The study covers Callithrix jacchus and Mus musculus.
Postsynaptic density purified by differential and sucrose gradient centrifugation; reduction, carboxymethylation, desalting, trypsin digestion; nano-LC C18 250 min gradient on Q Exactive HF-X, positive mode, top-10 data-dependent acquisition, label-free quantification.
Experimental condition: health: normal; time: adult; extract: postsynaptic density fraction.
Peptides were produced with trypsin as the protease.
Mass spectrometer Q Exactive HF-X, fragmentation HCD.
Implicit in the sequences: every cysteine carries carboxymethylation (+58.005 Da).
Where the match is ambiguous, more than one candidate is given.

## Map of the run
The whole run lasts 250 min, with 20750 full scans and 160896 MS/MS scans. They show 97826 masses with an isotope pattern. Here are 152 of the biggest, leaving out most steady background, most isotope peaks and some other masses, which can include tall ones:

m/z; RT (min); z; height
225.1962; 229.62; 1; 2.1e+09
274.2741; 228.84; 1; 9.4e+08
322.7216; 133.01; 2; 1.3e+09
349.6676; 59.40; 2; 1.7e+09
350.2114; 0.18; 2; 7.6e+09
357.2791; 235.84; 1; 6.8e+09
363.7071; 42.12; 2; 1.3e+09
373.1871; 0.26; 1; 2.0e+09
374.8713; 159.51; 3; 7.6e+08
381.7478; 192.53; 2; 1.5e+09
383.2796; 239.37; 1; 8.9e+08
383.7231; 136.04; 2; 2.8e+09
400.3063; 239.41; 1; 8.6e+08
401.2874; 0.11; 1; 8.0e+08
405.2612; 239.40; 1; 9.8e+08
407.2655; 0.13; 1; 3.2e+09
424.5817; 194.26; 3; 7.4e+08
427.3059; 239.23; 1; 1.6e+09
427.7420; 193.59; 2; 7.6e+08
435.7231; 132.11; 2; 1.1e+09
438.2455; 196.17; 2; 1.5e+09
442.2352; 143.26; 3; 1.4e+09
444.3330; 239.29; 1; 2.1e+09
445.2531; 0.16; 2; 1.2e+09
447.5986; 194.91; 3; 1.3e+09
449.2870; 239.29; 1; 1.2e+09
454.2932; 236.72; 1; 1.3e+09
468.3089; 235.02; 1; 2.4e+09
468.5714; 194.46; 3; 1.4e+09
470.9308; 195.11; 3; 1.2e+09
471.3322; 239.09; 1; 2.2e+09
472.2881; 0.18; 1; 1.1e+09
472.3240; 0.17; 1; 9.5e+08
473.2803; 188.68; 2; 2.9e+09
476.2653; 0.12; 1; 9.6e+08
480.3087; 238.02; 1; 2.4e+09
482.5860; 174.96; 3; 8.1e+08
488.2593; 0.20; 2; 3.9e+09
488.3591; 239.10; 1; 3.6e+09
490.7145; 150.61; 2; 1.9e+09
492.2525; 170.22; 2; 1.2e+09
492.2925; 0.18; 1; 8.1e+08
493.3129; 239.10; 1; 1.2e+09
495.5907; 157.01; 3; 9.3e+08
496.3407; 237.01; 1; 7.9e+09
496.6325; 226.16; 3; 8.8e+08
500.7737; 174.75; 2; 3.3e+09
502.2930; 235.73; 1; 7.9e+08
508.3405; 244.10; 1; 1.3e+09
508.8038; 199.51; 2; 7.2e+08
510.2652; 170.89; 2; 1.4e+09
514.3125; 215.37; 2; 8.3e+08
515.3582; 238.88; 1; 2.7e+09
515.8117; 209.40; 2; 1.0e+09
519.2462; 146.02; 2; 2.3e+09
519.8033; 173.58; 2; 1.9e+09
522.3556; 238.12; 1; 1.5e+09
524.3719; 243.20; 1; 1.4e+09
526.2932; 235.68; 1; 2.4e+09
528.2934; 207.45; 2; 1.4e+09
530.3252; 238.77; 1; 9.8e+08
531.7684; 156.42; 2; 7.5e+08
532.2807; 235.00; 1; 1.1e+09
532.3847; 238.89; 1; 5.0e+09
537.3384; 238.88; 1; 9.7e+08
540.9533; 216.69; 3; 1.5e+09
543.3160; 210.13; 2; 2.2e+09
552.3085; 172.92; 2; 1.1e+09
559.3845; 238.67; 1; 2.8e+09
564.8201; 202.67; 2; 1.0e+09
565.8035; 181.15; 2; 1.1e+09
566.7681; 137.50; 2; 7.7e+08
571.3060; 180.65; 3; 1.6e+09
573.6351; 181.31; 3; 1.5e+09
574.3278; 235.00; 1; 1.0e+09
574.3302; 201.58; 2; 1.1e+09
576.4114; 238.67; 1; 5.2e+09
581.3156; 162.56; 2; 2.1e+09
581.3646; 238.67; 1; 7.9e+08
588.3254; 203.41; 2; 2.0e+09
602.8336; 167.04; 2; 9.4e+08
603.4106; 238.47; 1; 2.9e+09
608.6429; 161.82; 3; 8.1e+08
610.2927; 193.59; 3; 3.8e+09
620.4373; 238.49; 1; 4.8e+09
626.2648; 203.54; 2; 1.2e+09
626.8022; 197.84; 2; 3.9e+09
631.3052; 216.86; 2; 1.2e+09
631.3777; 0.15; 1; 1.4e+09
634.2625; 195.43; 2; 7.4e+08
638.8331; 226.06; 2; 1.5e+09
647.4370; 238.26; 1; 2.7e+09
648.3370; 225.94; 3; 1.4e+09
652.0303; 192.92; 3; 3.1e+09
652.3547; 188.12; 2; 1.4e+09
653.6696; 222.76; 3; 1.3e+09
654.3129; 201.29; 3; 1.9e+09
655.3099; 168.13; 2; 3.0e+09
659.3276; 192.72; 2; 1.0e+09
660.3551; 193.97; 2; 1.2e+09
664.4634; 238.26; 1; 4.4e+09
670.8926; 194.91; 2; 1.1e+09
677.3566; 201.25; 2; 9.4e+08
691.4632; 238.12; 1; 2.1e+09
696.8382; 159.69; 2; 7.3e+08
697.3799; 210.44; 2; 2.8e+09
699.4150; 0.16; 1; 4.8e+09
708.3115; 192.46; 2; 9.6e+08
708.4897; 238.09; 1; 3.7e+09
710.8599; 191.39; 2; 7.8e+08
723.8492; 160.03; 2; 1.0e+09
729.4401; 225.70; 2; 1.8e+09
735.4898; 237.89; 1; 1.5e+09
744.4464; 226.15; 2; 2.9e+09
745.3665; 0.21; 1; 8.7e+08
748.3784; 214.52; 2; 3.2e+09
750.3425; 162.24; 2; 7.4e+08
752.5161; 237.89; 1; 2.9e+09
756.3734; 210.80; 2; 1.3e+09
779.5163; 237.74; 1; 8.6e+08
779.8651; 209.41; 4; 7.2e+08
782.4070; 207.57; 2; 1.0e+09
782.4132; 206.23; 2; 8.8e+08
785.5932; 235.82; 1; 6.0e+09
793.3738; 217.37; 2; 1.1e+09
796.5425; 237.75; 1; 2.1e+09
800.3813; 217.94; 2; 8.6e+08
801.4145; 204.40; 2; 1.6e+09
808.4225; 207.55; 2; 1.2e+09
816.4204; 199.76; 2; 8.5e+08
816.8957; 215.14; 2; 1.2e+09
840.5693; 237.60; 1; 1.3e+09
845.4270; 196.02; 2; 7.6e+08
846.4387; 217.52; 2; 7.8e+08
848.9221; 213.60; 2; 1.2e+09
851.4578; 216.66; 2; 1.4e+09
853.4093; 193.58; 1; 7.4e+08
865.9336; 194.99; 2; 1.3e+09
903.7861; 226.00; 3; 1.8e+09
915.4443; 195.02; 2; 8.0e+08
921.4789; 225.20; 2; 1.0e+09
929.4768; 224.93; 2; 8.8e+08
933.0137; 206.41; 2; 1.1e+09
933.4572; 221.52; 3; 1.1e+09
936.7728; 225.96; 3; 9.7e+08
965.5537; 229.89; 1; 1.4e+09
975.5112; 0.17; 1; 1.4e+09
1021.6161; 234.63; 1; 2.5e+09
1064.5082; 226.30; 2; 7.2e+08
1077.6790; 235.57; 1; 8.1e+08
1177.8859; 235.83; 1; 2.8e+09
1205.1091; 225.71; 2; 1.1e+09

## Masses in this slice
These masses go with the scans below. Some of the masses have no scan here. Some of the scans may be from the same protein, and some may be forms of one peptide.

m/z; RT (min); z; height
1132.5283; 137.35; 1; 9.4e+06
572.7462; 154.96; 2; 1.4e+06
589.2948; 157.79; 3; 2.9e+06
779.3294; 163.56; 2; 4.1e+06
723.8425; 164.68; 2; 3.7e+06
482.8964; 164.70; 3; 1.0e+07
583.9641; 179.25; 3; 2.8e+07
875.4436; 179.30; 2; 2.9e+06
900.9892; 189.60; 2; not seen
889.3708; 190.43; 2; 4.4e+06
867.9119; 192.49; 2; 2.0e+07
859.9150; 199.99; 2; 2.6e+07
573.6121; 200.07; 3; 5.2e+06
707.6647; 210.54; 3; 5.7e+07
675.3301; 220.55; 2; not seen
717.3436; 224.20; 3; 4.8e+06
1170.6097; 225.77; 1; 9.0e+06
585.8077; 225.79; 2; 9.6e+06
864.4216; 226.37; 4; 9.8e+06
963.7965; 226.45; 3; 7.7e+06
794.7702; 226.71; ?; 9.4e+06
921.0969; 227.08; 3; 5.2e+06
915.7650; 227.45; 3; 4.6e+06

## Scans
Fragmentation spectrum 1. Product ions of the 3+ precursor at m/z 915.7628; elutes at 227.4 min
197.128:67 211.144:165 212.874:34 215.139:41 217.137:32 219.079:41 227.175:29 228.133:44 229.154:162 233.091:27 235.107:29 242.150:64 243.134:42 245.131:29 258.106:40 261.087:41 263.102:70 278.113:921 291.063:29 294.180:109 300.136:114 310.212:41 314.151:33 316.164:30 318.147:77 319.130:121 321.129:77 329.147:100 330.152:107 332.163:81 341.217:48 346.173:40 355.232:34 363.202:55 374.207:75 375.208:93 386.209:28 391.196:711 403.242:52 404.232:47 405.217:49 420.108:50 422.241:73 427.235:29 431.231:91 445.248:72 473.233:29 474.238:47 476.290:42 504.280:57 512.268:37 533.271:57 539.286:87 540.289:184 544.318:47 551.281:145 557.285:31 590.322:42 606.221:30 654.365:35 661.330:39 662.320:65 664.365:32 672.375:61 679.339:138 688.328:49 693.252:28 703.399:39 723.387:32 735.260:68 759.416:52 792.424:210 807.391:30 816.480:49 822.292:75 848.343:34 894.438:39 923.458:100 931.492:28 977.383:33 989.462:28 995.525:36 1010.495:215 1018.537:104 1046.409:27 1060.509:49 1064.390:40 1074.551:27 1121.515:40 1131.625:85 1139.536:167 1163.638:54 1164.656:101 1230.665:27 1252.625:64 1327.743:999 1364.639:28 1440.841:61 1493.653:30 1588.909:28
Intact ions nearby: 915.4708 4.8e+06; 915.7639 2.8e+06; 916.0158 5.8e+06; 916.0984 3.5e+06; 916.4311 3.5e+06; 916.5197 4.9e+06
Top hit: VSMILQSPAFCEELESMIQEQFK
How sure: 99%
From: Alpha-adducin (ADD1, U3BT02)
Annotation:
mz,ion
294.18,y2
300.14,b3-H2O
314.15,internal SMI-H2O
316.16,internal PAF
318.15,b3
332.16,internal SMI
355.23,internal ILQ
405.22,y3-NH3
420.11,internal CEE
422.24,y3
431.23,b4
445.25,internal SMIL
533.27,y4-H2O
544.32,b5
551.28,y4
606.22,internal PAFCE
654.37,b6-H2O
661.33,y5-H2O
662.32,y5-NH3
672.38,b6
679.34,y5
735.26,internal PAFCEE
759.42,b7
792.42,y6
923.46,y7
1010.50,y8
1074.55,b10
1121.52,y9-H2O
1139.54,y9
1252.63,y10
1364.64,b12
1493.65,b13

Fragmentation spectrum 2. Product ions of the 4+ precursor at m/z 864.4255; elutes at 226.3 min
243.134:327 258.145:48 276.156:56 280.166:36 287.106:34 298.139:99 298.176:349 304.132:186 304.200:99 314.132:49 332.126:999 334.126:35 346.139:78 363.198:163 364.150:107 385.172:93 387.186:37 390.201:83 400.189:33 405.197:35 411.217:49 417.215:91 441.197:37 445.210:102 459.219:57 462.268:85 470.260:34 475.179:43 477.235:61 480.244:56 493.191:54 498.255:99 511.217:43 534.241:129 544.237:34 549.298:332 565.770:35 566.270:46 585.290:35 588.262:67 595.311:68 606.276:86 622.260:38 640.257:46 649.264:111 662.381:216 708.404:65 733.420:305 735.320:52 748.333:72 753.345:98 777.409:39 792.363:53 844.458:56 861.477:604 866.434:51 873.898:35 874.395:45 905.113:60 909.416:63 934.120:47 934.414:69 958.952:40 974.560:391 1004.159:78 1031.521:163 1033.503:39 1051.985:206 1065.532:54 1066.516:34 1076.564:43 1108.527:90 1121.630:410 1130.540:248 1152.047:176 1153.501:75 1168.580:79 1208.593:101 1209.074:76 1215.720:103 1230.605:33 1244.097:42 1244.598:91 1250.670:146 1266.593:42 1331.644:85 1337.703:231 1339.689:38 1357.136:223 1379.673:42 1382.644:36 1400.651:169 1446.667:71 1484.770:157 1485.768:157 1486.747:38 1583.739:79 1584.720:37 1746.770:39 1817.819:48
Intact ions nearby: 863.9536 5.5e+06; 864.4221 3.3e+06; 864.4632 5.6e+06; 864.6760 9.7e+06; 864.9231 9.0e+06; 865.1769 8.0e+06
Top hit: CGLLPISPEALSLGEVAYHDYHGILVDEEEK
How sure: 99%
From: Alpha-adducin (ADD1, U3BT02)
Annotation:
mz,ion
258.15,y2-H2O
276.16,y2
280.17,internal PIS-H2O
298.14,internal PEA
298.18,internal PIS
304.13,a3
314.13,internal SPE
332.13,b3
385.17,internal SPEA
387.19,y3-H2O
390.20,y10^3
405.20,y3
417.22,a4
445.21,b4
498.26,internal PEALS
534.24,y4
595.31,internal PISPEA
649.26,y5
748.33,y6
792.36,y13^2
873.90,y14^2
874.40,y14^2 isotope
905.11,y24^3
909.42,y15^2
934.12,y25^3
958.95,y16^2
1004.16,y27^3
1031.52,y9
1051.99,y18^2
1108.53,y19^2
1152.05,y20^2
1168.58,y10
1208.59,y21^2
1244.10,y22^2
1244.60,y22^2 isotope
1331.64,y11
1357.14,y24^2
1400.65,y25^2
1446.67,y12
1583.74,y13
1746.77,y14
1817.82,y15

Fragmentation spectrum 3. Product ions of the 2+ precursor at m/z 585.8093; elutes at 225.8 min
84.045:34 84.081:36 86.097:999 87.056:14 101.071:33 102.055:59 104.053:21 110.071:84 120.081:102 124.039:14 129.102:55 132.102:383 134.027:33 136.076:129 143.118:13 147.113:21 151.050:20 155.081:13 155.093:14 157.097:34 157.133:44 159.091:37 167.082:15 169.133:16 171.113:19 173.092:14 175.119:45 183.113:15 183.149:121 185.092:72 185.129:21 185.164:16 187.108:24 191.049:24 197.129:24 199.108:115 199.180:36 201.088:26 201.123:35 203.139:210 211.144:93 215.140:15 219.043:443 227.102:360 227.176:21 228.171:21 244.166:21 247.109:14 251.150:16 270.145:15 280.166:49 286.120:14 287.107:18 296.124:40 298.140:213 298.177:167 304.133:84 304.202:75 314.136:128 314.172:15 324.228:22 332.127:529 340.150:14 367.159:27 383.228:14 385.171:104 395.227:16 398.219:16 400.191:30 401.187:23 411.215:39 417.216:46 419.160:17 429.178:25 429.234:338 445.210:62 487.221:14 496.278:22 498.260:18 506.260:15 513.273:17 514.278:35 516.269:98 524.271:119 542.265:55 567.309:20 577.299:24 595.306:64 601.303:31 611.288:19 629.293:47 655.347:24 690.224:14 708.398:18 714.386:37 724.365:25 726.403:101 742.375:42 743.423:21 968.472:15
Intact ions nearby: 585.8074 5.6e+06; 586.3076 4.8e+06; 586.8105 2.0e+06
Top hit: CGLLPISPEAL
How sure: 99%
From: Alpha-adducin (ADD1, U3BT02)
Annotation:
mz,ion
84.05,imm(E-H2O)
86.10,imm(L/I)
102.06,imm(E)
132.10,y1
134.03,a1
143.12,internal GL-CO
157.10,internal SP-CO
167.08,internal SP-H2O
171.11,internal GL
173.09,internal EA-CO
183.11,internal IS-H2O
183.15,internal LP-CO
185.09,internal SP
185.13,y2-H2O
191.05,a2
199.11,internal PE-CO
199.18,internal LL-CO
201.09,internal EA
201.12,internal IS
203.14,y2
211.14,internal LP
219.04,b2
227.10,internal PE
227.18,internal LL
280.17,internal PIS-H2O
296.12,internal SPE-H2O
298.14,internal PEA
298.18,internal PIS
304.13,a3
314.14,internal SPE
314.17,y3-H2O
324.23,internal LLP
332.13,b3
385.17,internal SPEA
395.23,internal PISP
417.22,a4
429.23,y4
445.21,b4
498.26,y5-H2O
516.27,y5
524.27,internal PISPE
542.27,b5
577.30,prec-NH3^2
595.31,internal PISPEA
655.35,b6
708.40,y7-H2O
714.39,a7
724.37,b7-H2O
726.40,y7
742.38,b7
968.47,b9

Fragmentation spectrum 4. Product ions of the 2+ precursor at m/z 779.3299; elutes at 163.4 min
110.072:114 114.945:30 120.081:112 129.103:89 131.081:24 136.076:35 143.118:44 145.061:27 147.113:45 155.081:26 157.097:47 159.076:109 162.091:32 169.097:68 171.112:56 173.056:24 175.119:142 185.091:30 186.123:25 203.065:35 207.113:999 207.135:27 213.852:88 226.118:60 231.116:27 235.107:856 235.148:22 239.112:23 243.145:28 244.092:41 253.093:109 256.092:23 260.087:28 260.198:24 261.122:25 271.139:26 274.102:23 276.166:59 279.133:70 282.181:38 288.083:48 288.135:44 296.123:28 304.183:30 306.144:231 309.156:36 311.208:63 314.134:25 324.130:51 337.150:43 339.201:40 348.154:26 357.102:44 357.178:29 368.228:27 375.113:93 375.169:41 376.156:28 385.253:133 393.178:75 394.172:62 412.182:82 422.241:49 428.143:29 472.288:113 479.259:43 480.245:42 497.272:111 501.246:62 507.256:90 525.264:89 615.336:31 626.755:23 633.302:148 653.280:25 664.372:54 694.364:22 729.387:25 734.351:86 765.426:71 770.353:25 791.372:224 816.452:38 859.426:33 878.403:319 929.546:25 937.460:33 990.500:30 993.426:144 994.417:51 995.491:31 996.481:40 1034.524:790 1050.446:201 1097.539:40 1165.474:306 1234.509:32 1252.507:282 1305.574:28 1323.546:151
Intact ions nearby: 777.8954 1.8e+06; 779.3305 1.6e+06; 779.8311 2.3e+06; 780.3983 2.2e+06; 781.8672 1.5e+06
Top hit: SFASDGDSGTCSPLR
How sure: 99%
From: Alpha-adducin (ADD1, U3BT02)
Annotation:
mz,ion
120.08,imm(F)
131.08,internal AS-CO
145.06,internal SG
157.10,internal SP-CO
159.08,internal AS
173.06,internal DG
175.12,y1
185.09,internal SP
203.07,internal SD
207.11,a2
235.11,b2
256.09,internal ASD-H2O
260.09,internal SDG
274.10,internal ASD
288.08,internal DGD
288.14,b3-H2O
306.14,b3
368.23,y3-NH3
375.11,internal SDGD
375.17,b4-H2O
385.25,y3
393.18,b4
472.29,y4
626.76,y12^2
633.30,y5
653.28,y13-H2O^2
734.35,y6
791.37,y7
878.40,y8
993.43,y9
1050.45,y10
1165.47,y11
1234.51,y12-H2O
1252.51,y12
1323.55,y13

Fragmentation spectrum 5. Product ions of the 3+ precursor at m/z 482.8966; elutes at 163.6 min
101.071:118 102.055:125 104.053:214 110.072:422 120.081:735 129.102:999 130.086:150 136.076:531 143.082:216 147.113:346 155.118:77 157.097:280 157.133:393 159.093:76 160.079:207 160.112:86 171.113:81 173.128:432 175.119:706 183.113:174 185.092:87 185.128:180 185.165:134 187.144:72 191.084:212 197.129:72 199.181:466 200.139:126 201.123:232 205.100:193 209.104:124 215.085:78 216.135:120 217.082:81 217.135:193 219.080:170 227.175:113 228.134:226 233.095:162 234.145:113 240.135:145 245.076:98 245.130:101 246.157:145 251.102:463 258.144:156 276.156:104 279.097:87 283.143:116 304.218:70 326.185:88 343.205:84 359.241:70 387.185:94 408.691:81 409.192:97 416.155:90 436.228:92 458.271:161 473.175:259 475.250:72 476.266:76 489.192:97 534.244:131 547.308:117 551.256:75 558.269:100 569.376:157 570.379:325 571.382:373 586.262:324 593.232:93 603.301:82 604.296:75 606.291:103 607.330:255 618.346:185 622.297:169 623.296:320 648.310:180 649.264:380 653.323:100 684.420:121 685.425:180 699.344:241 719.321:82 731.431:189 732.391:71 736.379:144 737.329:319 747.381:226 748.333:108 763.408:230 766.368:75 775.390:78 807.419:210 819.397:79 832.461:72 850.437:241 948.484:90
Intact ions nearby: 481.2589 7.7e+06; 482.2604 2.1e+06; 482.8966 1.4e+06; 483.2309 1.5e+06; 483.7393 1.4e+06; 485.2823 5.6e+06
Compared with scan 2, this peptide measures about 2008.00 Da lighter. Recurring here: that scan's y2, y4, y5 and y6.
Top hit: DYHGILVDEEEK
How sure: 99%
From: Alpha-adducin (ADD1, U3BT02)
Annotation:
mz,ion
102.06,imm(E)
110.07,imm(H)
129.10,y1-H2O
130.09,y1-NH3
136.08,imm(Y)
147.11,y1
251.10,a2
258.14,y2-H2O
276.16,y2
279.10,b2
387.19,y3-H2O
416.16,b3
473.18,b4
534.24,y4
558.27,a5
586.26,b5
649.26,y5
699.34,b6
748.33,y6

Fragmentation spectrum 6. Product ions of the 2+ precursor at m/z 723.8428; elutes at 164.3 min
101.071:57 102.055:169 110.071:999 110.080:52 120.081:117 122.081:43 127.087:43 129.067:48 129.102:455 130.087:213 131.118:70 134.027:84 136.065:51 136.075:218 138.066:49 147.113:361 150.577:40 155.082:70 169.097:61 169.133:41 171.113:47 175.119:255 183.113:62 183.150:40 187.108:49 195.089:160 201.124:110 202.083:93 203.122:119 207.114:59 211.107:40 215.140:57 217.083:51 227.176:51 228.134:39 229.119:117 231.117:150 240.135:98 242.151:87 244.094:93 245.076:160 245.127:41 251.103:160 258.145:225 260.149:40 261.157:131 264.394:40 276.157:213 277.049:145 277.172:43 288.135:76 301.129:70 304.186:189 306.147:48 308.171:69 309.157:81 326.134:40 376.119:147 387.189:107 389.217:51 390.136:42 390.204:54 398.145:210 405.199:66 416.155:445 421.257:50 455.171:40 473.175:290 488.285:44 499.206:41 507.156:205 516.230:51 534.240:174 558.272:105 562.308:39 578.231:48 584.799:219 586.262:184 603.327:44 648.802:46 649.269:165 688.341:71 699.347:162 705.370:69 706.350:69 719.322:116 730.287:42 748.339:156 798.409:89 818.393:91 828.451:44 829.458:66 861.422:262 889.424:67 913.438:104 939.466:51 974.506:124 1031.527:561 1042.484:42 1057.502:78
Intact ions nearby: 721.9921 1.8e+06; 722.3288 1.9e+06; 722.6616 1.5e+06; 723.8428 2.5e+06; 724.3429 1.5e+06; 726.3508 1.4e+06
The same neutral mass as scan 5, in a different charge state. Recurring here: scan 5's b4, b5, b6, y1, y2, y4, y5 and y6.
Top hit: DYHGILVDEEEK
How sure: 99%
From: Alpha-adducin (ADD1, U3BT02)
Annotation:
mz,ion
102.06,imm(E)
110.07,imm(H)
129.10,y1-H2O
130.09,y1-NH3
136.08,imm(Y)
147.11,y1
171.11,internal GI
195.09,internal HG
217.08,internal DE-CO
227.18,internal IL
245.08,internal DE
251.10,a2
258.15,y2-H2O
276.16,y2
301.13,internal YH
308.17,internal HGI
387.19,y3-H2O
398.15,b3-H2O
405.20,y3
416.16,b3
421.26,internal HGIL
455.17,b4-H2O
473.18,b4
516.23,y4-H2O
534.24,y4
558.27,a5
584.80,y10^2
586.26,b5
649.27,y5
699.35,b6
748.34,y6
798.41,b7
861.42,y7
913.44,b8
974.51,y8
1031.53,y9
1042.48,b9

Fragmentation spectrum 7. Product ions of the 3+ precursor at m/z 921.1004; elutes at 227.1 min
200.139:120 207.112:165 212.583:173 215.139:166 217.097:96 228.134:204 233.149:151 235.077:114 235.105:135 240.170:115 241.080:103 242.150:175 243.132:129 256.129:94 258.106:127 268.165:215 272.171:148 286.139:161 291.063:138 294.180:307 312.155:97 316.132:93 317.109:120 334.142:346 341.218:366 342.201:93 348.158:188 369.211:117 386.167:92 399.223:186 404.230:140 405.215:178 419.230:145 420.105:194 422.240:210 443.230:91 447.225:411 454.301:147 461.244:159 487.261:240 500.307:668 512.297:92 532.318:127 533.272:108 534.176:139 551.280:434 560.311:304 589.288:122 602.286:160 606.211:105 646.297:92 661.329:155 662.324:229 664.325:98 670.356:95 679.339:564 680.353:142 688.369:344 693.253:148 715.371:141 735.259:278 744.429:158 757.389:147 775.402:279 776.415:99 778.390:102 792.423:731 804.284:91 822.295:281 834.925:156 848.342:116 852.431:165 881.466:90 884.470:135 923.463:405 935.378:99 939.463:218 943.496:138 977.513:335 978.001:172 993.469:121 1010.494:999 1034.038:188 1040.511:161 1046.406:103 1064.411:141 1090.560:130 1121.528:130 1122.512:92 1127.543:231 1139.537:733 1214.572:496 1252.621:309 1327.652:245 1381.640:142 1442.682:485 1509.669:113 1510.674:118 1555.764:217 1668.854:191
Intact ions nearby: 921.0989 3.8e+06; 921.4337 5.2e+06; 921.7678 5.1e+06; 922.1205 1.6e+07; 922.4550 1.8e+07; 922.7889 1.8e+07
Compared with scan 1, the neutral mass is about 16.01 Da heavier. The peaks in common include that scan's y3, y4, y5, y6, y7, y8, y9 and y10. Moved by the same mass: that scan's b10 to 1090.56, b13 to 1509.67.
Top hit: VSM[+15.9949]ILQSPAFCEELESMIQEQFK
How sure: 99%
From: Alpha-adducin (ADD1, U3BT02)
Annotation:
mz,ion
215.14,internal EL-CO
242.15,internal LQ
243.13,internal EL
256.13,internal SPA
258.11,internal QE
291.06,internal CE
294.18,y2
316.13,b3-H2O
334.14,b3
348.16,internal SM[+15.9949]I
386.17,internal QEQ
404.23,y3-H2O
405.22,y3-NH3
419.23,a4
420.11,internal CEE
422.24,y3
447.23,b4
461.24,internal SM[+15.9949]IL
532.32,a5
533.27,y4-H2O
551.28,y4
560.31,b5
661.33,y5-H2O
670.36,b6-H2O
679.34,y5
688.37,b6
735.26,internal PAFCEE
757.39,b7-H2O
775.40,b7
792.42,y6
923.46,y7
943.50,b9
993.47,y8-NH3
1010.49,y8
1090.56,b10
1121.53,y9-H2O
1122.51,y9-NH3
1139.54,y9
1214.57,y20^2
1252.62,y10
1509.67,b13
1510.67,b13 isotope

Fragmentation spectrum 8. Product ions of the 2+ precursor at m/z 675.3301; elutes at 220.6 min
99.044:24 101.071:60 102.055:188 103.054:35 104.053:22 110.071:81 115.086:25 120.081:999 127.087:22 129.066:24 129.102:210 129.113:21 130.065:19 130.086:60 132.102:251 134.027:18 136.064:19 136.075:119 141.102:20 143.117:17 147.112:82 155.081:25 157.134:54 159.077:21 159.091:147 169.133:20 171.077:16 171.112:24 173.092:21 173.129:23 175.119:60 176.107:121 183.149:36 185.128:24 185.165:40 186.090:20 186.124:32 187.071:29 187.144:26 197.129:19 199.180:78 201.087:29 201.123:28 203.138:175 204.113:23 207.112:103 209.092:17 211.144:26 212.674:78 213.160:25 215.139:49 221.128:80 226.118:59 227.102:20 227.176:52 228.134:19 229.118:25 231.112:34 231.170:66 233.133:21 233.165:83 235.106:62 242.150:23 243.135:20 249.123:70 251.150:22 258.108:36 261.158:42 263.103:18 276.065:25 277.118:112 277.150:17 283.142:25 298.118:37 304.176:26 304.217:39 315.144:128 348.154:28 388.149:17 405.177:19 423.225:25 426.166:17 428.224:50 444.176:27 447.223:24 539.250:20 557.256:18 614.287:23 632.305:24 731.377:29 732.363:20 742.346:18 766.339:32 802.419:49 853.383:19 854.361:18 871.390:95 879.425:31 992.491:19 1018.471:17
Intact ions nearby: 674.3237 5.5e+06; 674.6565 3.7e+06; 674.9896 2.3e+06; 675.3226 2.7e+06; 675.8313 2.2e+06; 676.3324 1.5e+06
Top hit: WQIGEQEFEAL
How sure: 90%
From: Alpha-adducin (ADD1, U3BT02)
Annotation:
mz,ion
101.07,imm(Q)
102.06,imm(E)
120.08,imm(F)
132.10,y1
159.09,imm(W)
185.13,y2-H2O
203.14,y2
298.12,b2-NH3
315.14,b2
348.15,internal FEA
405.18,internal QEF
428.22,b3
614.29,b5
742.35,b6
853.38,b7-H2O
854.36,b7-NH3
871.39,b7
1018.47,b8

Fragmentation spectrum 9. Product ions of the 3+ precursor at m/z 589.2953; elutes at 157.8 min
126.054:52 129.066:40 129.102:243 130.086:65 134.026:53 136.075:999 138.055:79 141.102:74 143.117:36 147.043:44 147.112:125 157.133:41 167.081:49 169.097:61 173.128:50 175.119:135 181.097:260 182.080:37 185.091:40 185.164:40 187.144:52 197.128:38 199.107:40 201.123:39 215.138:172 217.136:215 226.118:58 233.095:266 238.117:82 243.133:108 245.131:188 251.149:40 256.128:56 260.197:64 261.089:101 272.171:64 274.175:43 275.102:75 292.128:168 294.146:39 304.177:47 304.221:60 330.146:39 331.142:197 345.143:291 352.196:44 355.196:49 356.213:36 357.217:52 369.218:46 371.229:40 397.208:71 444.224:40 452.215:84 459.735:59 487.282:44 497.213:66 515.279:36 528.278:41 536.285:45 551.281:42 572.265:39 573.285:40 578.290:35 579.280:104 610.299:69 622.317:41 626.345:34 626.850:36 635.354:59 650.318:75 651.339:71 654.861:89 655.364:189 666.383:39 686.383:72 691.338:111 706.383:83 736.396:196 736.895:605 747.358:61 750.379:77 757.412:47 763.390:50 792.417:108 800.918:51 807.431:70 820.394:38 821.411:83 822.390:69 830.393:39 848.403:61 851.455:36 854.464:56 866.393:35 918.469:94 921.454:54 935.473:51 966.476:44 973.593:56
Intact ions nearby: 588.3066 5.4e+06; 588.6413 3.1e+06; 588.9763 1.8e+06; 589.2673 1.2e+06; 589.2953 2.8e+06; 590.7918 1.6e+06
Top hit: CVVHIHTPAGAAVSAM[+15.9949]K
How sure: 99%
From: Alpha-adducin (ADD1, U3BT02)
Annotation:
mz,ion
129.10,y1-H2O
130.09,y1-NH3
134.03,a1
147.11,y1
233.10,a2
261.09,b2
294.15,y2
452.22,y4
459.74,y10^2
487.28,y5-CH4SO
497.21,b4
551.28,y5
610.30,b5
622.32,y6
686.38,y8-CH4SO
747.36,b6
750.38,y8
757.41,y9-CH4SO
821.41,y9
830.39,b7-H2O
848.40,b7
854.46,y10-CH4SO
918.47,y10

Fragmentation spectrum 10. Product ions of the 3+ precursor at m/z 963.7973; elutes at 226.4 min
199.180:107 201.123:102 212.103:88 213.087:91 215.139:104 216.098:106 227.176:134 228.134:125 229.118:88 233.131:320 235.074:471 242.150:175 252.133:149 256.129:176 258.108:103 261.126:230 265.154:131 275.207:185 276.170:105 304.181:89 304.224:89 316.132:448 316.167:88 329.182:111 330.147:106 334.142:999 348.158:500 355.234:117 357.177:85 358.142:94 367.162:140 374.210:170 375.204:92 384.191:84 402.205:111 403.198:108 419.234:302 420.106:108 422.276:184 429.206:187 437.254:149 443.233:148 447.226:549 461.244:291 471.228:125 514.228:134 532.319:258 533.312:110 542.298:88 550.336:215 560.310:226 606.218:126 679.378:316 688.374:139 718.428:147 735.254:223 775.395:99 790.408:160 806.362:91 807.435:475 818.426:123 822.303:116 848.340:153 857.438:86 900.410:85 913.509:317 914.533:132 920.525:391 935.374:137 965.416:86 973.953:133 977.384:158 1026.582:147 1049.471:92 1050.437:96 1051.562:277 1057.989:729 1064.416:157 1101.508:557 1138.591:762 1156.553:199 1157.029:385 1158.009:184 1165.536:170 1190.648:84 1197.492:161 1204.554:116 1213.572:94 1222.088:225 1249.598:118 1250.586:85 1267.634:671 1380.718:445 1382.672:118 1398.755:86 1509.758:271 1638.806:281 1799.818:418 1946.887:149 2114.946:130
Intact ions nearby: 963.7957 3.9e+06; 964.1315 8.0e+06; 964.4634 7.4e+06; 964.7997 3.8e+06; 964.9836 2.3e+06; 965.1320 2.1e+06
Relative to scan 7, this peptide measures about 128.09 Da heavier. Shared peaks include that scan's b3, b4, b5, b6 and b7. Moved by the same mass: scan 7's y2 to 422.28 (y3 here), y3 to 550.34 (y4 here), y4 to 679.38 (y5 here), y5 to 807.44 (y6 here), y6 to 920.53 (y7 here).
Top hit: VSM[+15.9949]ILQSPAFCEELESMIQEQFKK
How sure: 99%
From: Alpha-adducin (ADD1, U3BT02)
Annotation:
mz,ion
199.18,internal IL-CO
216.10,internal QS
227.18,internal IL
233.13,internal M[+15.9949]I-CO
235.07,internal SM[+15.9949]
242.15,internal LQ
256.13,internal SPA
258.11,internal QE
261.13,internal M[+15.9949]I
275.21,y2
276.17,internal FK
316.13,b3-H2O
316.17,internal PAF
329.18,internal LQS
330.15,internal SM[+15.9949]I-H2O
334.14,b3
348.16,internal SM[+15.9949]I
355.23,internal ILQ
374.21,internal M[+15.9949]IL
384.19,internal QSPA
403.20,internal SPAF
419.23,a4
420.11,internal CEE
422.28,y3
447.23,b4
461.24,internal SM[+15.9949]IL
532.32,a5
533.31,y4-NH3
542.30,b5-H2O
550.34,y4
560.31,b5
606.22,internal PAFCE
679.38,y5
688.37,b6
775.40,b7
790.41,y6-NH3
807.44,y6
900.41,y14^2
920.53,y7
973.95,y15^2
1049.47,y17-NH3^2
1051.56,y8
1057.99,y17^2
1101.51,y18^2
1138.59,y9
1157.03,y19-NH3^2
1165.54,y19^2
1213.57,y20-NH3^2
1222.09,y20^2
1267.63,y10
1380.72,y11
1509.76,y12
1638.81,y13
1799.82,y14
1946.89,y15

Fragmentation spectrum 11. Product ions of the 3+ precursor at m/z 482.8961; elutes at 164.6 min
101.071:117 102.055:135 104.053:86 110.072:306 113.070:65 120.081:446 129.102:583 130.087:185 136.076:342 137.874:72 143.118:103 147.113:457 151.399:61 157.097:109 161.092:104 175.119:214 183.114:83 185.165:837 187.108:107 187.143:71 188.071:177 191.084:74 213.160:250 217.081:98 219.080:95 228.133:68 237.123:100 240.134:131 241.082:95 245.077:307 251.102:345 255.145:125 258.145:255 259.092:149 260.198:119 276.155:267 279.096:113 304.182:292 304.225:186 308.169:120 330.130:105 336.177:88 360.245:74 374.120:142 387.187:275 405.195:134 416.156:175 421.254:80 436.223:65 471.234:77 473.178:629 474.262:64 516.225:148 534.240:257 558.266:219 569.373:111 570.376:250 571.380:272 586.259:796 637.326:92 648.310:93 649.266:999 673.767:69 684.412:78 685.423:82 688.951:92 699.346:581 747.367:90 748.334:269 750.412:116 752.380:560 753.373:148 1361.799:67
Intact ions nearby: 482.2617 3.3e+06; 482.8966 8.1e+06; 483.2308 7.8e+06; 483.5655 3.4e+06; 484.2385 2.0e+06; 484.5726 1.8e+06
Same precursor as scan 5. The peaks in common include that scan's b4, b5, b6, y1, y2, y4, y5 and y6.
Top hit: DYHGILVDEEEK
How sure: 99%
From: Alpha-adducin (ADD1, U3BT02)
Annotation:
mz,ion
102.06,imm(E)
110.07,imm(H)
129.10,y1-H2O
130.09,y1-NH3
136.08,imm(Y)
147.11,y1
185.17,internal LV-CO
213.16,internal LV
217.08,internal DE-CO
241.08,internal EE-H2O
245.08,internal DE
251.10,a2
258.15,y2-H2O
259.09,internal EE
276.16,y2
279.10,b2
308.17,internal HGI
374.12,internal DEE
387.19,y3-H2O
405.20,y3
416.16,b3
421.25,internal HGIL
471.23,internal YHGI
473.18,b4
516.23,y4-H2O
534.24,y4
558.27,a5
586.26,b5
649.27,y5
699.35,b6
748.33,y6

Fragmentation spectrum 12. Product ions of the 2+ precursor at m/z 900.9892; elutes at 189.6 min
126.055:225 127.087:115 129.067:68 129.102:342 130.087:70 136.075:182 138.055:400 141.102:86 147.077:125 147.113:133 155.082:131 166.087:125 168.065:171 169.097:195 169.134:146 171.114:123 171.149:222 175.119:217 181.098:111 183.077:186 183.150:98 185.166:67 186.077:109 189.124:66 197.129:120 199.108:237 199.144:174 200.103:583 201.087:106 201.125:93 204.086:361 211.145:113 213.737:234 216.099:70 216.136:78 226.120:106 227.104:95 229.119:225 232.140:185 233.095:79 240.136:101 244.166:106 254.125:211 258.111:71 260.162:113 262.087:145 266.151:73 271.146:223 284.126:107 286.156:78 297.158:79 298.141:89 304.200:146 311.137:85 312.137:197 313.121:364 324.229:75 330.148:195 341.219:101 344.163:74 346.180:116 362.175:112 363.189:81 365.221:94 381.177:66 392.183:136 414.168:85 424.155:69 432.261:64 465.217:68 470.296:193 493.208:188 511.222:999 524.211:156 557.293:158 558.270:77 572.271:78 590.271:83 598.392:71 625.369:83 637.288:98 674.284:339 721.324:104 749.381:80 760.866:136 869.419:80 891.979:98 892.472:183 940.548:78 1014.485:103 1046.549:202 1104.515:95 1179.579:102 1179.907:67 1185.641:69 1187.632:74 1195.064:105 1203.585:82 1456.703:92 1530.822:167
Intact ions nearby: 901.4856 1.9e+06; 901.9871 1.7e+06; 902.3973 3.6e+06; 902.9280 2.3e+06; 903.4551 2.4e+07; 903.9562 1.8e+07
Top hit: VWTNITHDHVKPLLQ
How sure: 55%
Not ruled out: something unlisted (45%)
From: Alpha-adducin (ADD1, U3BT02), if the peptide is right
Annotation:
mz,ion
129.07,y1-H2O
147.08,y1
260.16,y2
286.16,b2
470.30,y4
598.39,y5
891.98,prec-H2O^2
892.47,prec-NH3^2
1104.52,b9
1187.63,y10
1203.59,b10

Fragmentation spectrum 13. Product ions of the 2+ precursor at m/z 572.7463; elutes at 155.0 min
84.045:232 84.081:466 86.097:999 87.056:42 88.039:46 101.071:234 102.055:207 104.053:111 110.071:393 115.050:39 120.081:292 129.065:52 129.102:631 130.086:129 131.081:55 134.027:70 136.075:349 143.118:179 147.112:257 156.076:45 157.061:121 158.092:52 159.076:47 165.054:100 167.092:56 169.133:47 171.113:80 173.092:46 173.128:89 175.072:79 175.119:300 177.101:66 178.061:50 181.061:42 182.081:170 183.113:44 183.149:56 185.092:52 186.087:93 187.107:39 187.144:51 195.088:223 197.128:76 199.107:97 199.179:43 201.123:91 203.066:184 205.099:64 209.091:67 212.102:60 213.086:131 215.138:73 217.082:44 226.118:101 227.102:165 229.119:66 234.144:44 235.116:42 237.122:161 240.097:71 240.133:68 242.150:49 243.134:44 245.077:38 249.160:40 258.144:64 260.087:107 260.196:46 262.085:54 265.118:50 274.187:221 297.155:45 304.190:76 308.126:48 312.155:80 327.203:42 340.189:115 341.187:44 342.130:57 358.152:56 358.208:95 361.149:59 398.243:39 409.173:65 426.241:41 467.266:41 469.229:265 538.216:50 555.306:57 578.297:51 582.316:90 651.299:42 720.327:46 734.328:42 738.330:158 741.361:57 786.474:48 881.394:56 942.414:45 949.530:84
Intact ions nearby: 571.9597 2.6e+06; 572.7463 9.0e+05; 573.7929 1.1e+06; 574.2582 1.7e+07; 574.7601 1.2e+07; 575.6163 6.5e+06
Top hit: SDGFSIETCK
How sure: 99%
From: Calpain-2 catalytic subunit (Capn2, O08529, Mus musculus)
Annotation:
mz,ion
84.05,imm(E-H2O)
84.08,imm(K-NH3)
86.10,imm(L/I)
88.04,imm(D)
102.06,imm(E)
120.08,imm(F)
129.10,y1-H2O
130.09,y1-NH3
147.11,y1
175.07,a2
203.07,b2
260.09,b3
308.13,y2
409.17,y3
538.22,y4
651.30,y5
738.33,y6
942.41,y8

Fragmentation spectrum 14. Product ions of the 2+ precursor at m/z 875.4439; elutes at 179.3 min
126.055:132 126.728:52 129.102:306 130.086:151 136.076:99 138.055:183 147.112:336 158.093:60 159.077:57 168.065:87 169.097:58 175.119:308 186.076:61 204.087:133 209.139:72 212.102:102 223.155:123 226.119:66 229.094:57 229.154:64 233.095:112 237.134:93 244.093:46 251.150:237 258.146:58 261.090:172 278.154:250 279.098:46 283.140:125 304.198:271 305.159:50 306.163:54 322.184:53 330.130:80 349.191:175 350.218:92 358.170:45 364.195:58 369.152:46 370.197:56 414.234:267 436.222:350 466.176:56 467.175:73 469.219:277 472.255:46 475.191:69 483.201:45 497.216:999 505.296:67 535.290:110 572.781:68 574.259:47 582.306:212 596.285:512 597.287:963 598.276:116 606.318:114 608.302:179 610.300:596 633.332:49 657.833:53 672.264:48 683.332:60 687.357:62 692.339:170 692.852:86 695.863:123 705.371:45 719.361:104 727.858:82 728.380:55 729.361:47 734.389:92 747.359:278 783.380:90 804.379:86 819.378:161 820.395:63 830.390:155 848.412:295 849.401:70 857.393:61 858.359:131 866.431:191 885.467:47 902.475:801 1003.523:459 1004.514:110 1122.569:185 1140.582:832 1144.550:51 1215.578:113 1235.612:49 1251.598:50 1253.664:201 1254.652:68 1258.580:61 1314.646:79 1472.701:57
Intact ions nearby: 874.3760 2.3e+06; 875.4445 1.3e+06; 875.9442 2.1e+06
Compared with scan 9, this peptide measures about 15.99 Da lighter. Shared peaks include that scan's b2, b4, b5, b6, b7 and y1. Moved by the same mass: that scan's y2 to 278.15, y4 to 436.22, y5 to 535.29, y8 to 734.39, y10 to 902.48.
Top hit: CVVHIHTPAGAAVSAMK
How sure: 99%
From: Alpha-adducin (ADD1, U3BT02)
Annotation:
mz,ion
129.10,y1-H2O
130.09,y1-NH3
147.11,y1
159.08,internal SA
169.10,internal PA
209.14,internal VH-CO
223.16,internal HI-CO
226.12,internal PAG
233.10,a2
237.13,internal VH
251.15,internal HI
258.15,internal AVS
261.09,b2
278.15,y2
349.19,y3
350.22,internal VHI
436.22,y4
469.22,a4
497.22,b4
535.29,y5
572.78,b11^2
582.31,a5
608.30,b12^2
610.30,b5
657.83,b13^2
687.36,y14-NH3^2
692.34,b14-H2O^2
695.86,y14^2
719.36,a6
727.86,b15-H2O^2
734.39,y8
747.36,b6
830.39,b7-H2O
848.41,b7
866.43,prec-H2O^2
902.48,y10
1003.52,y11
1122.57,y12-H2O
1140.58,y12
1144.55,b11
1253.66,y13

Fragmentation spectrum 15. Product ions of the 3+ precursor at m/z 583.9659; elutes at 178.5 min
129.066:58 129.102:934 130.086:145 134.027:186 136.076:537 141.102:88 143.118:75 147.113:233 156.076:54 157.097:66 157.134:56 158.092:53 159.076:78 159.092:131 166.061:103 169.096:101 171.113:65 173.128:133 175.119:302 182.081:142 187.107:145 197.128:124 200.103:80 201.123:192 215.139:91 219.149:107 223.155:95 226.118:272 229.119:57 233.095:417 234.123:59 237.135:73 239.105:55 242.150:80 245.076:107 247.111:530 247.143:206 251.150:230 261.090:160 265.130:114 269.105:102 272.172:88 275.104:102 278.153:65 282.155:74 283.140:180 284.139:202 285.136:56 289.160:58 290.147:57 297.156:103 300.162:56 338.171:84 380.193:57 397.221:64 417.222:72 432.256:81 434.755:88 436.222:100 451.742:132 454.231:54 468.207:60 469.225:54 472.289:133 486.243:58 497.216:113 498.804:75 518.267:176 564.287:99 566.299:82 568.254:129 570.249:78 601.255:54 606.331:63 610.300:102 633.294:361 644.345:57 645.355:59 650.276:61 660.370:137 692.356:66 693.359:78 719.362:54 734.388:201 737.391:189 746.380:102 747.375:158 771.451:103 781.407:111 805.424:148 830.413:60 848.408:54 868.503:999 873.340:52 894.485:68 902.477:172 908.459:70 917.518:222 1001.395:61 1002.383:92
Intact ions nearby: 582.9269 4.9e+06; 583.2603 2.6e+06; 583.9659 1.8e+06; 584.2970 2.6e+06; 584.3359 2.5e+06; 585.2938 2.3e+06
Same neutral mass as scan 14, in a different charge state. Recurring here: scan 14's b4, b5, b7, y1, y2, y4, y8 and y10.
Top hit: CVVHIHTPAGAAVSAMK
How sure: 99%
From: Alpha-adducin (ADD1, U3BT02)
Annotation:
mz,ion
129.10,y1-H2O
130.09,y1-NH3
134.03,a1
147.11,y1
200.10,internal AGA
226.12,internal PAG
233.10,a2
242.15,internal AAV
261.09,b2
278.15,y2
297.16,internal PAGA
436.22,y4
451.74,y10^2
469.23,a4
497.22,b4
518.27,y5-NH3
606.33,y6
610.30,b5
734.39,y8
805.42,y9
848.41,b7
902.48,y10

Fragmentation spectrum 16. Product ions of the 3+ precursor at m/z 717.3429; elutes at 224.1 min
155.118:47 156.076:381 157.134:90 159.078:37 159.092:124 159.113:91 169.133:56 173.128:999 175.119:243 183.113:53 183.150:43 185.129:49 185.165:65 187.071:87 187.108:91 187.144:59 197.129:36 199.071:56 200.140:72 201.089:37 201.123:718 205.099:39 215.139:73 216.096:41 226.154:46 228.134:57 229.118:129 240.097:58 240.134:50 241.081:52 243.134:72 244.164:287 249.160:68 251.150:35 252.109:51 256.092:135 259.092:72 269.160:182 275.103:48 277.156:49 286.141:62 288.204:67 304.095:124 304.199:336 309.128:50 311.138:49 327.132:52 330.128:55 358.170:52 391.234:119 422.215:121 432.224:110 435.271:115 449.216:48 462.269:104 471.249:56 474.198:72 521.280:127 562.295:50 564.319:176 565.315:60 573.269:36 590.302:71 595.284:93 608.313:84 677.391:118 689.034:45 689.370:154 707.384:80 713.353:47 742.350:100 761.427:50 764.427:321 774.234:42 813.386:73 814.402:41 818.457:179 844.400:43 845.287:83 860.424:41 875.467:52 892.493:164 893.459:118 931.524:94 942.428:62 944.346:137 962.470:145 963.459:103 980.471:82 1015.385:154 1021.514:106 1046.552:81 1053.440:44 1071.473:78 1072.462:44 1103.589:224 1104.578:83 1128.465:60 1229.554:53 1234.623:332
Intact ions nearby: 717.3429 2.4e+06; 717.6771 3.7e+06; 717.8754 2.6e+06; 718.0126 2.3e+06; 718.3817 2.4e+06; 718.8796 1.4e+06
Top hit: NHGLVSVGESVEEAFYYIH
How sure: 99%
From: Alpha-adducin (ADD1, U3BT02)
Annotation:
mz,ion
156.08,y1
251.15,y2-H2O
252.11,b2
269.16,y2
286.14,internal VGE
309.13,b3
330.13,internal EEA
422.22,b4
432.22,y3
474.20,internal FYY
521.28,b5
590.30,b6-H2O
595.28,y4
608.31,b6
689.37,b7-H2O
707.38,b7
742.35,y5
813.39,y6
893.46,b9
942.43,y7
962.47,b10-H2O
963.46,b10-NH3
980.47,b10
1071.47,y8

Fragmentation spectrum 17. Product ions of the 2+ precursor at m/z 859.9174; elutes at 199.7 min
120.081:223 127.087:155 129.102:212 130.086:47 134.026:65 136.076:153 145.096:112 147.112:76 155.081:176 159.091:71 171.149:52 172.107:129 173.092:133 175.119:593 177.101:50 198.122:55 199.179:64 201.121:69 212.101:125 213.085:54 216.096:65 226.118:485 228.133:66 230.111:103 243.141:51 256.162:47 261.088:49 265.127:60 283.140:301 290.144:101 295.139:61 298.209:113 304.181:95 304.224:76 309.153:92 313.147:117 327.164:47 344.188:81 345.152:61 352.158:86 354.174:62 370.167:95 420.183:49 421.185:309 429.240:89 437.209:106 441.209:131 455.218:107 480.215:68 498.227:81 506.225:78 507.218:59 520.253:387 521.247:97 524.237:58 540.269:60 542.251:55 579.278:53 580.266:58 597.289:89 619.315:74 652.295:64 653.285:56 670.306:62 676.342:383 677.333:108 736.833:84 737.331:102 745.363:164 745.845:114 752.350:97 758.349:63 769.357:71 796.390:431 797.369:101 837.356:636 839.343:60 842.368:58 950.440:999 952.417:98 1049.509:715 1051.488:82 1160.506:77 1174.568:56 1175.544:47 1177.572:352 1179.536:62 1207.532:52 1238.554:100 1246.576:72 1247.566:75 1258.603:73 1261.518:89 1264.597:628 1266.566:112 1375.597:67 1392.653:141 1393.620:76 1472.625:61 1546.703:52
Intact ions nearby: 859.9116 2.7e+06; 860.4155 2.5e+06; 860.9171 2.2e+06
Top hit: TAGPQSQVLCGVVMDR
How sure: 99%
From: Alpha-adducin (ADD1, U3BT02)
Annotation:
mz,ion
145.10,a2
155.08,b2-H2O
173.09,b2
175.12,y1
198.12,internal PQ-CO
212.10,b3-H2O
216.10,internal QS
226.12,internal PQ
228.13,internal QV
230.11,b3
283.14,internal GPQ
290.14,y2
295.14,internal PQS-H2O
309.15,b4-H2O
313.15,internal PQS
327.16,b4
354.17,internal AGPQ
421.19,y3
437.21,b5-H2O
441.21,internal PQSQ
455.22,b5
520.25,y4
524.24,b6-H2O
542.25,b6
619.32,y5
652.30,b7-H2O
653.29,b7-NH3
670.31,b7
676.34,y6
736.83,y13-NH3^2
737.33,y13-NH3^2 isotope
745.36,y13^2
752.35,b8-NH3
837.36,y7
950.44,y8
1049.51,y9
1177.57,y10
1246.58,y11-H2O
1247.57,y11-NH3
1264.60,y11
1392.65,y12

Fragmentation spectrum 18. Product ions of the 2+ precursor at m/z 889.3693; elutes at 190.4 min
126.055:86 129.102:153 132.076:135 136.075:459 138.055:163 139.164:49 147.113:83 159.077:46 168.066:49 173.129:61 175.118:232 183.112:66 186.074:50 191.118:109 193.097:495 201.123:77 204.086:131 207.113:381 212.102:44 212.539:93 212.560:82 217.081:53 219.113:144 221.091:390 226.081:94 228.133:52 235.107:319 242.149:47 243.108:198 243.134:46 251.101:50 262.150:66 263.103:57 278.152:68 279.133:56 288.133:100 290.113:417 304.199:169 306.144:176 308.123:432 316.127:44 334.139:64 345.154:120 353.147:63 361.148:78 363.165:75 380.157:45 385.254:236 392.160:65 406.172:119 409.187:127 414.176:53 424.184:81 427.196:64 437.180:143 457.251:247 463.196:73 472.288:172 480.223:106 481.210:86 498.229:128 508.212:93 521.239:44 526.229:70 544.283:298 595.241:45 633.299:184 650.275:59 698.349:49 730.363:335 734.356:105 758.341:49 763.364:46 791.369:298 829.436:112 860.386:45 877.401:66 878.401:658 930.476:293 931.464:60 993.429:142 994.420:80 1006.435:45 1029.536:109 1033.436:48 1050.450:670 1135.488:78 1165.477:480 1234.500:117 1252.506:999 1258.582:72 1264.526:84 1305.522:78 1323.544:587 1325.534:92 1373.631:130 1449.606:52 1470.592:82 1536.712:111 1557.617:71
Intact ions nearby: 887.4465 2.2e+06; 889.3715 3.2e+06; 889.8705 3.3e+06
Compared with scan 4, the neutral mass is about 220.08 Da heavier. Recurring here: scan 4's y5, y7, y8, y9, y10, y11, y12 and y13. Shifted by that mass: that scan's b3 to 526.23 (b5 here).
Top hit: GYSFASDGDSGTCSPLR
How sure: 99%
From: Alpha-adducin (ADD1, U3BT02)
Annotation:
mz,ion
136.08,imm(Y)
159.08,internal AS
175.12,y1
191.12,internal FA-CO
193.10,a2
207.11,internal SF-CO
219.11,internal FA
221.09,b2
235.11,internal SF
251.10,internal YS
288.13,internal SFA-H2O
290.11,b3-H2O
306.14,internal SFA
308.12,b3
385.25,y3
437.18,b4-H2O
472.29,y4
508.21,b5-H2O
526.23,b5
633.30,y5
791.37,y7
860.39,y8-H2O
878.40,y8
993.43,y9
1050.45,y10
1165.48,y11
1234.50,y12-H2O
1252.51,y12
1323.54,y13

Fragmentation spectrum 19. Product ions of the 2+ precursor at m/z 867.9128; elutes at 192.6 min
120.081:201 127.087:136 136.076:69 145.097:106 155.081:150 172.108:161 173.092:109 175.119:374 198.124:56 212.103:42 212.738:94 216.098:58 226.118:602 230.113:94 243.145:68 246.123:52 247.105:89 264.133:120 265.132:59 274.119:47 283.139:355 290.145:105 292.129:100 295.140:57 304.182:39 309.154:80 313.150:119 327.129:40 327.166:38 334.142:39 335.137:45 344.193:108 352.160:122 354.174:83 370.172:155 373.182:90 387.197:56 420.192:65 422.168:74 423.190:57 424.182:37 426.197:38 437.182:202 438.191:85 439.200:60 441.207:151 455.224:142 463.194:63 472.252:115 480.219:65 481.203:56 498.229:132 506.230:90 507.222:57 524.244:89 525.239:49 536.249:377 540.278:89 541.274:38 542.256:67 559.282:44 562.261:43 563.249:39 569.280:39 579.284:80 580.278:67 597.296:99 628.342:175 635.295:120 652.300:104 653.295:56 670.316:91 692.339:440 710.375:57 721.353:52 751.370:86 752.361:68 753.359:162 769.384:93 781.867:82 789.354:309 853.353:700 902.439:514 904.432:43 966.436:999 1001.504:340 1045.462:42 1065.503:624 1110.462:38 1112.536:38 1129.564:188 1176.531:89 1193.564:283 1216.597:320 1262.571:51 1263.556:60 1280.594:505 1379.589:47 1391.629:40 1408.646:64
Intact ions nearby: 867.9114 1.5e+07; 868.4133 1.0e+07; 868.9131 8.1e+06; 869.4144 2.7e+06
Relative to scan 17, the neutral mass is about 15.99 Da heavier. Recurring here: that scan's b2, b3, b4, b5, b6, b7, y1 and y2. Shifted by that mass: that scan's y3 to 437.18, y4 to 536.25, y6 to 692.34, y7 to 853.35, y8 to 966.44.
Top hit: TAGPQSQVLCGVVM[+15.9949]DR
How sure: 99%
From: Alpha-adducin (ADD1, U3BT02)
Annotation:
mz,ion
145.10,a2
155.08,b2-H2O
173.09,b2
175.12,y1
198.12,internal PQ-CO
212.10,b3-H2O
216.10,internal QS
226.12,internal PQ
230.11,b3
283.14,internal GPQ
290.15,y2
295.14,internal PQS-H2O
309.15,b4-H2O
313.15,internal PQS
327.17,b4
354.17,internal AGPQ
370.17,internal GPQS
373.18,y3-CH4SO
437.18,y3
441.21,internal PQSQ
455.22,b5
472.25,y4-CH4SO
524.24,b6-H2O
536.25,y4
540.28,internal PQSQV
542.26,b6
628.34,y6-CH4SO
652.30,b7-H2O
670.32,b7
692.34,y6
721.35,y13-CH4SO^2
751.37,b8-H2O
752.36,b8-NH3
753.36,y13^2
769.38,b8
781.87,y14^2
789.35,y7-CH4SO
853.35,y7
902.44,y8-CH4SO
966.44,y8
1001.50,y9-CH4SO
1065.50,y9
1129.56,y10-CH4SO
1176.53,y10-NH3
1193.56,y10
1216.60,y11-CH4SO
1280.59,y11
1391.63,y12-NH3
1408.65,y12

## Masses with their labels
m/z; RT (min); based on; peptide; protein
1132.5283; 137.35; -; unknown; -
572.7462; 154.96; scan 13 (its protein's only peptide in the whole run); SDGFSIETCK; Capn2 (rests on one peptide)
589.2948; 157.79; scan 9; CVVHIHTPAGAAVSAM[+15.9949]K; ADD1
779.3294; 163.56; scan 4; SFASDGDSGTCSPLR; ADD1
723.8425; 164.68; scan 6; DYHGILVDEEEK; ADD1
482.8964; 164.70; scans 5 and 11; DYHGILVDEEEK; ADD1
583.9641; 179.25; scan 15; CVVHIHTPAGAAVSAMK; ADD1
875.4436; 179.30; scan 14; CVVHIHTPAGAAVSAMK; ADD1
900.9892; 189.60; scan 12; VWTNITHDHVKPLLQ (uncertain); ADD1, if the peptide is right
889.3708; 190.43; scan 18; GYSFASDGDSGTCSPLR; ADD1
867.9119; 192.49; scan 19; TAGPQSQVLCGVVM[+15.9949]DR; ADD1
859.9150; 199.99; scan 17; TAGPQSQVLCGVVMDR; ADD1
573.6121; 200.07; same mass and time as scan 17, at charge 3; TAGPQSQVLCGVVMDR; ADD1
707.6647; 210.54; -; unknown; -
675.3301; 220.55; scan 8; WQIGEQEFEAL; ADD1
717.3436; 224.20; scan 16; NHGLVSVGESVEEAFYYIH; ADD1
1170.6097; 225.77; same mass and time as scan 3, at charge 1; CGLLPISPEAL; ADD1
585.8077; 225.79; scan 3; CGLLPISPEAL; ADD1
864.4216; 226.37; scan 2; CGLLPISPEALSLGEVAYHDYHGILVDEEEK; ADD1
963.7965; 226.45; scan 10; VSM[+15.9949]ILQSPAFCEELESMIQEQFKK; ADD1
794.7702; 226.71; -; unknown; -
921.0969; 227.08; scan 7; VSM[+15.9949]ILQSPAFCEELESMIQEQFK; ADD1
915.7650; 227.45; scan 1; VSMILQSPAFCEELESMIQEQFK; ADD1

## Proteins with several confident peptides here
- Scans 1, 2, 3, 4, 5, 6, 7, 8, 9, 10, 11, 14, 15, 16, 17, 18 and 19: 11 peptides of Alpha-adducin (ADD1, U3BT02). These scans cover residues 58-81, 236-283, 301-319, 370-380, 418-434 and 547-562 of its 772 residues. Scan 12 may belong here too.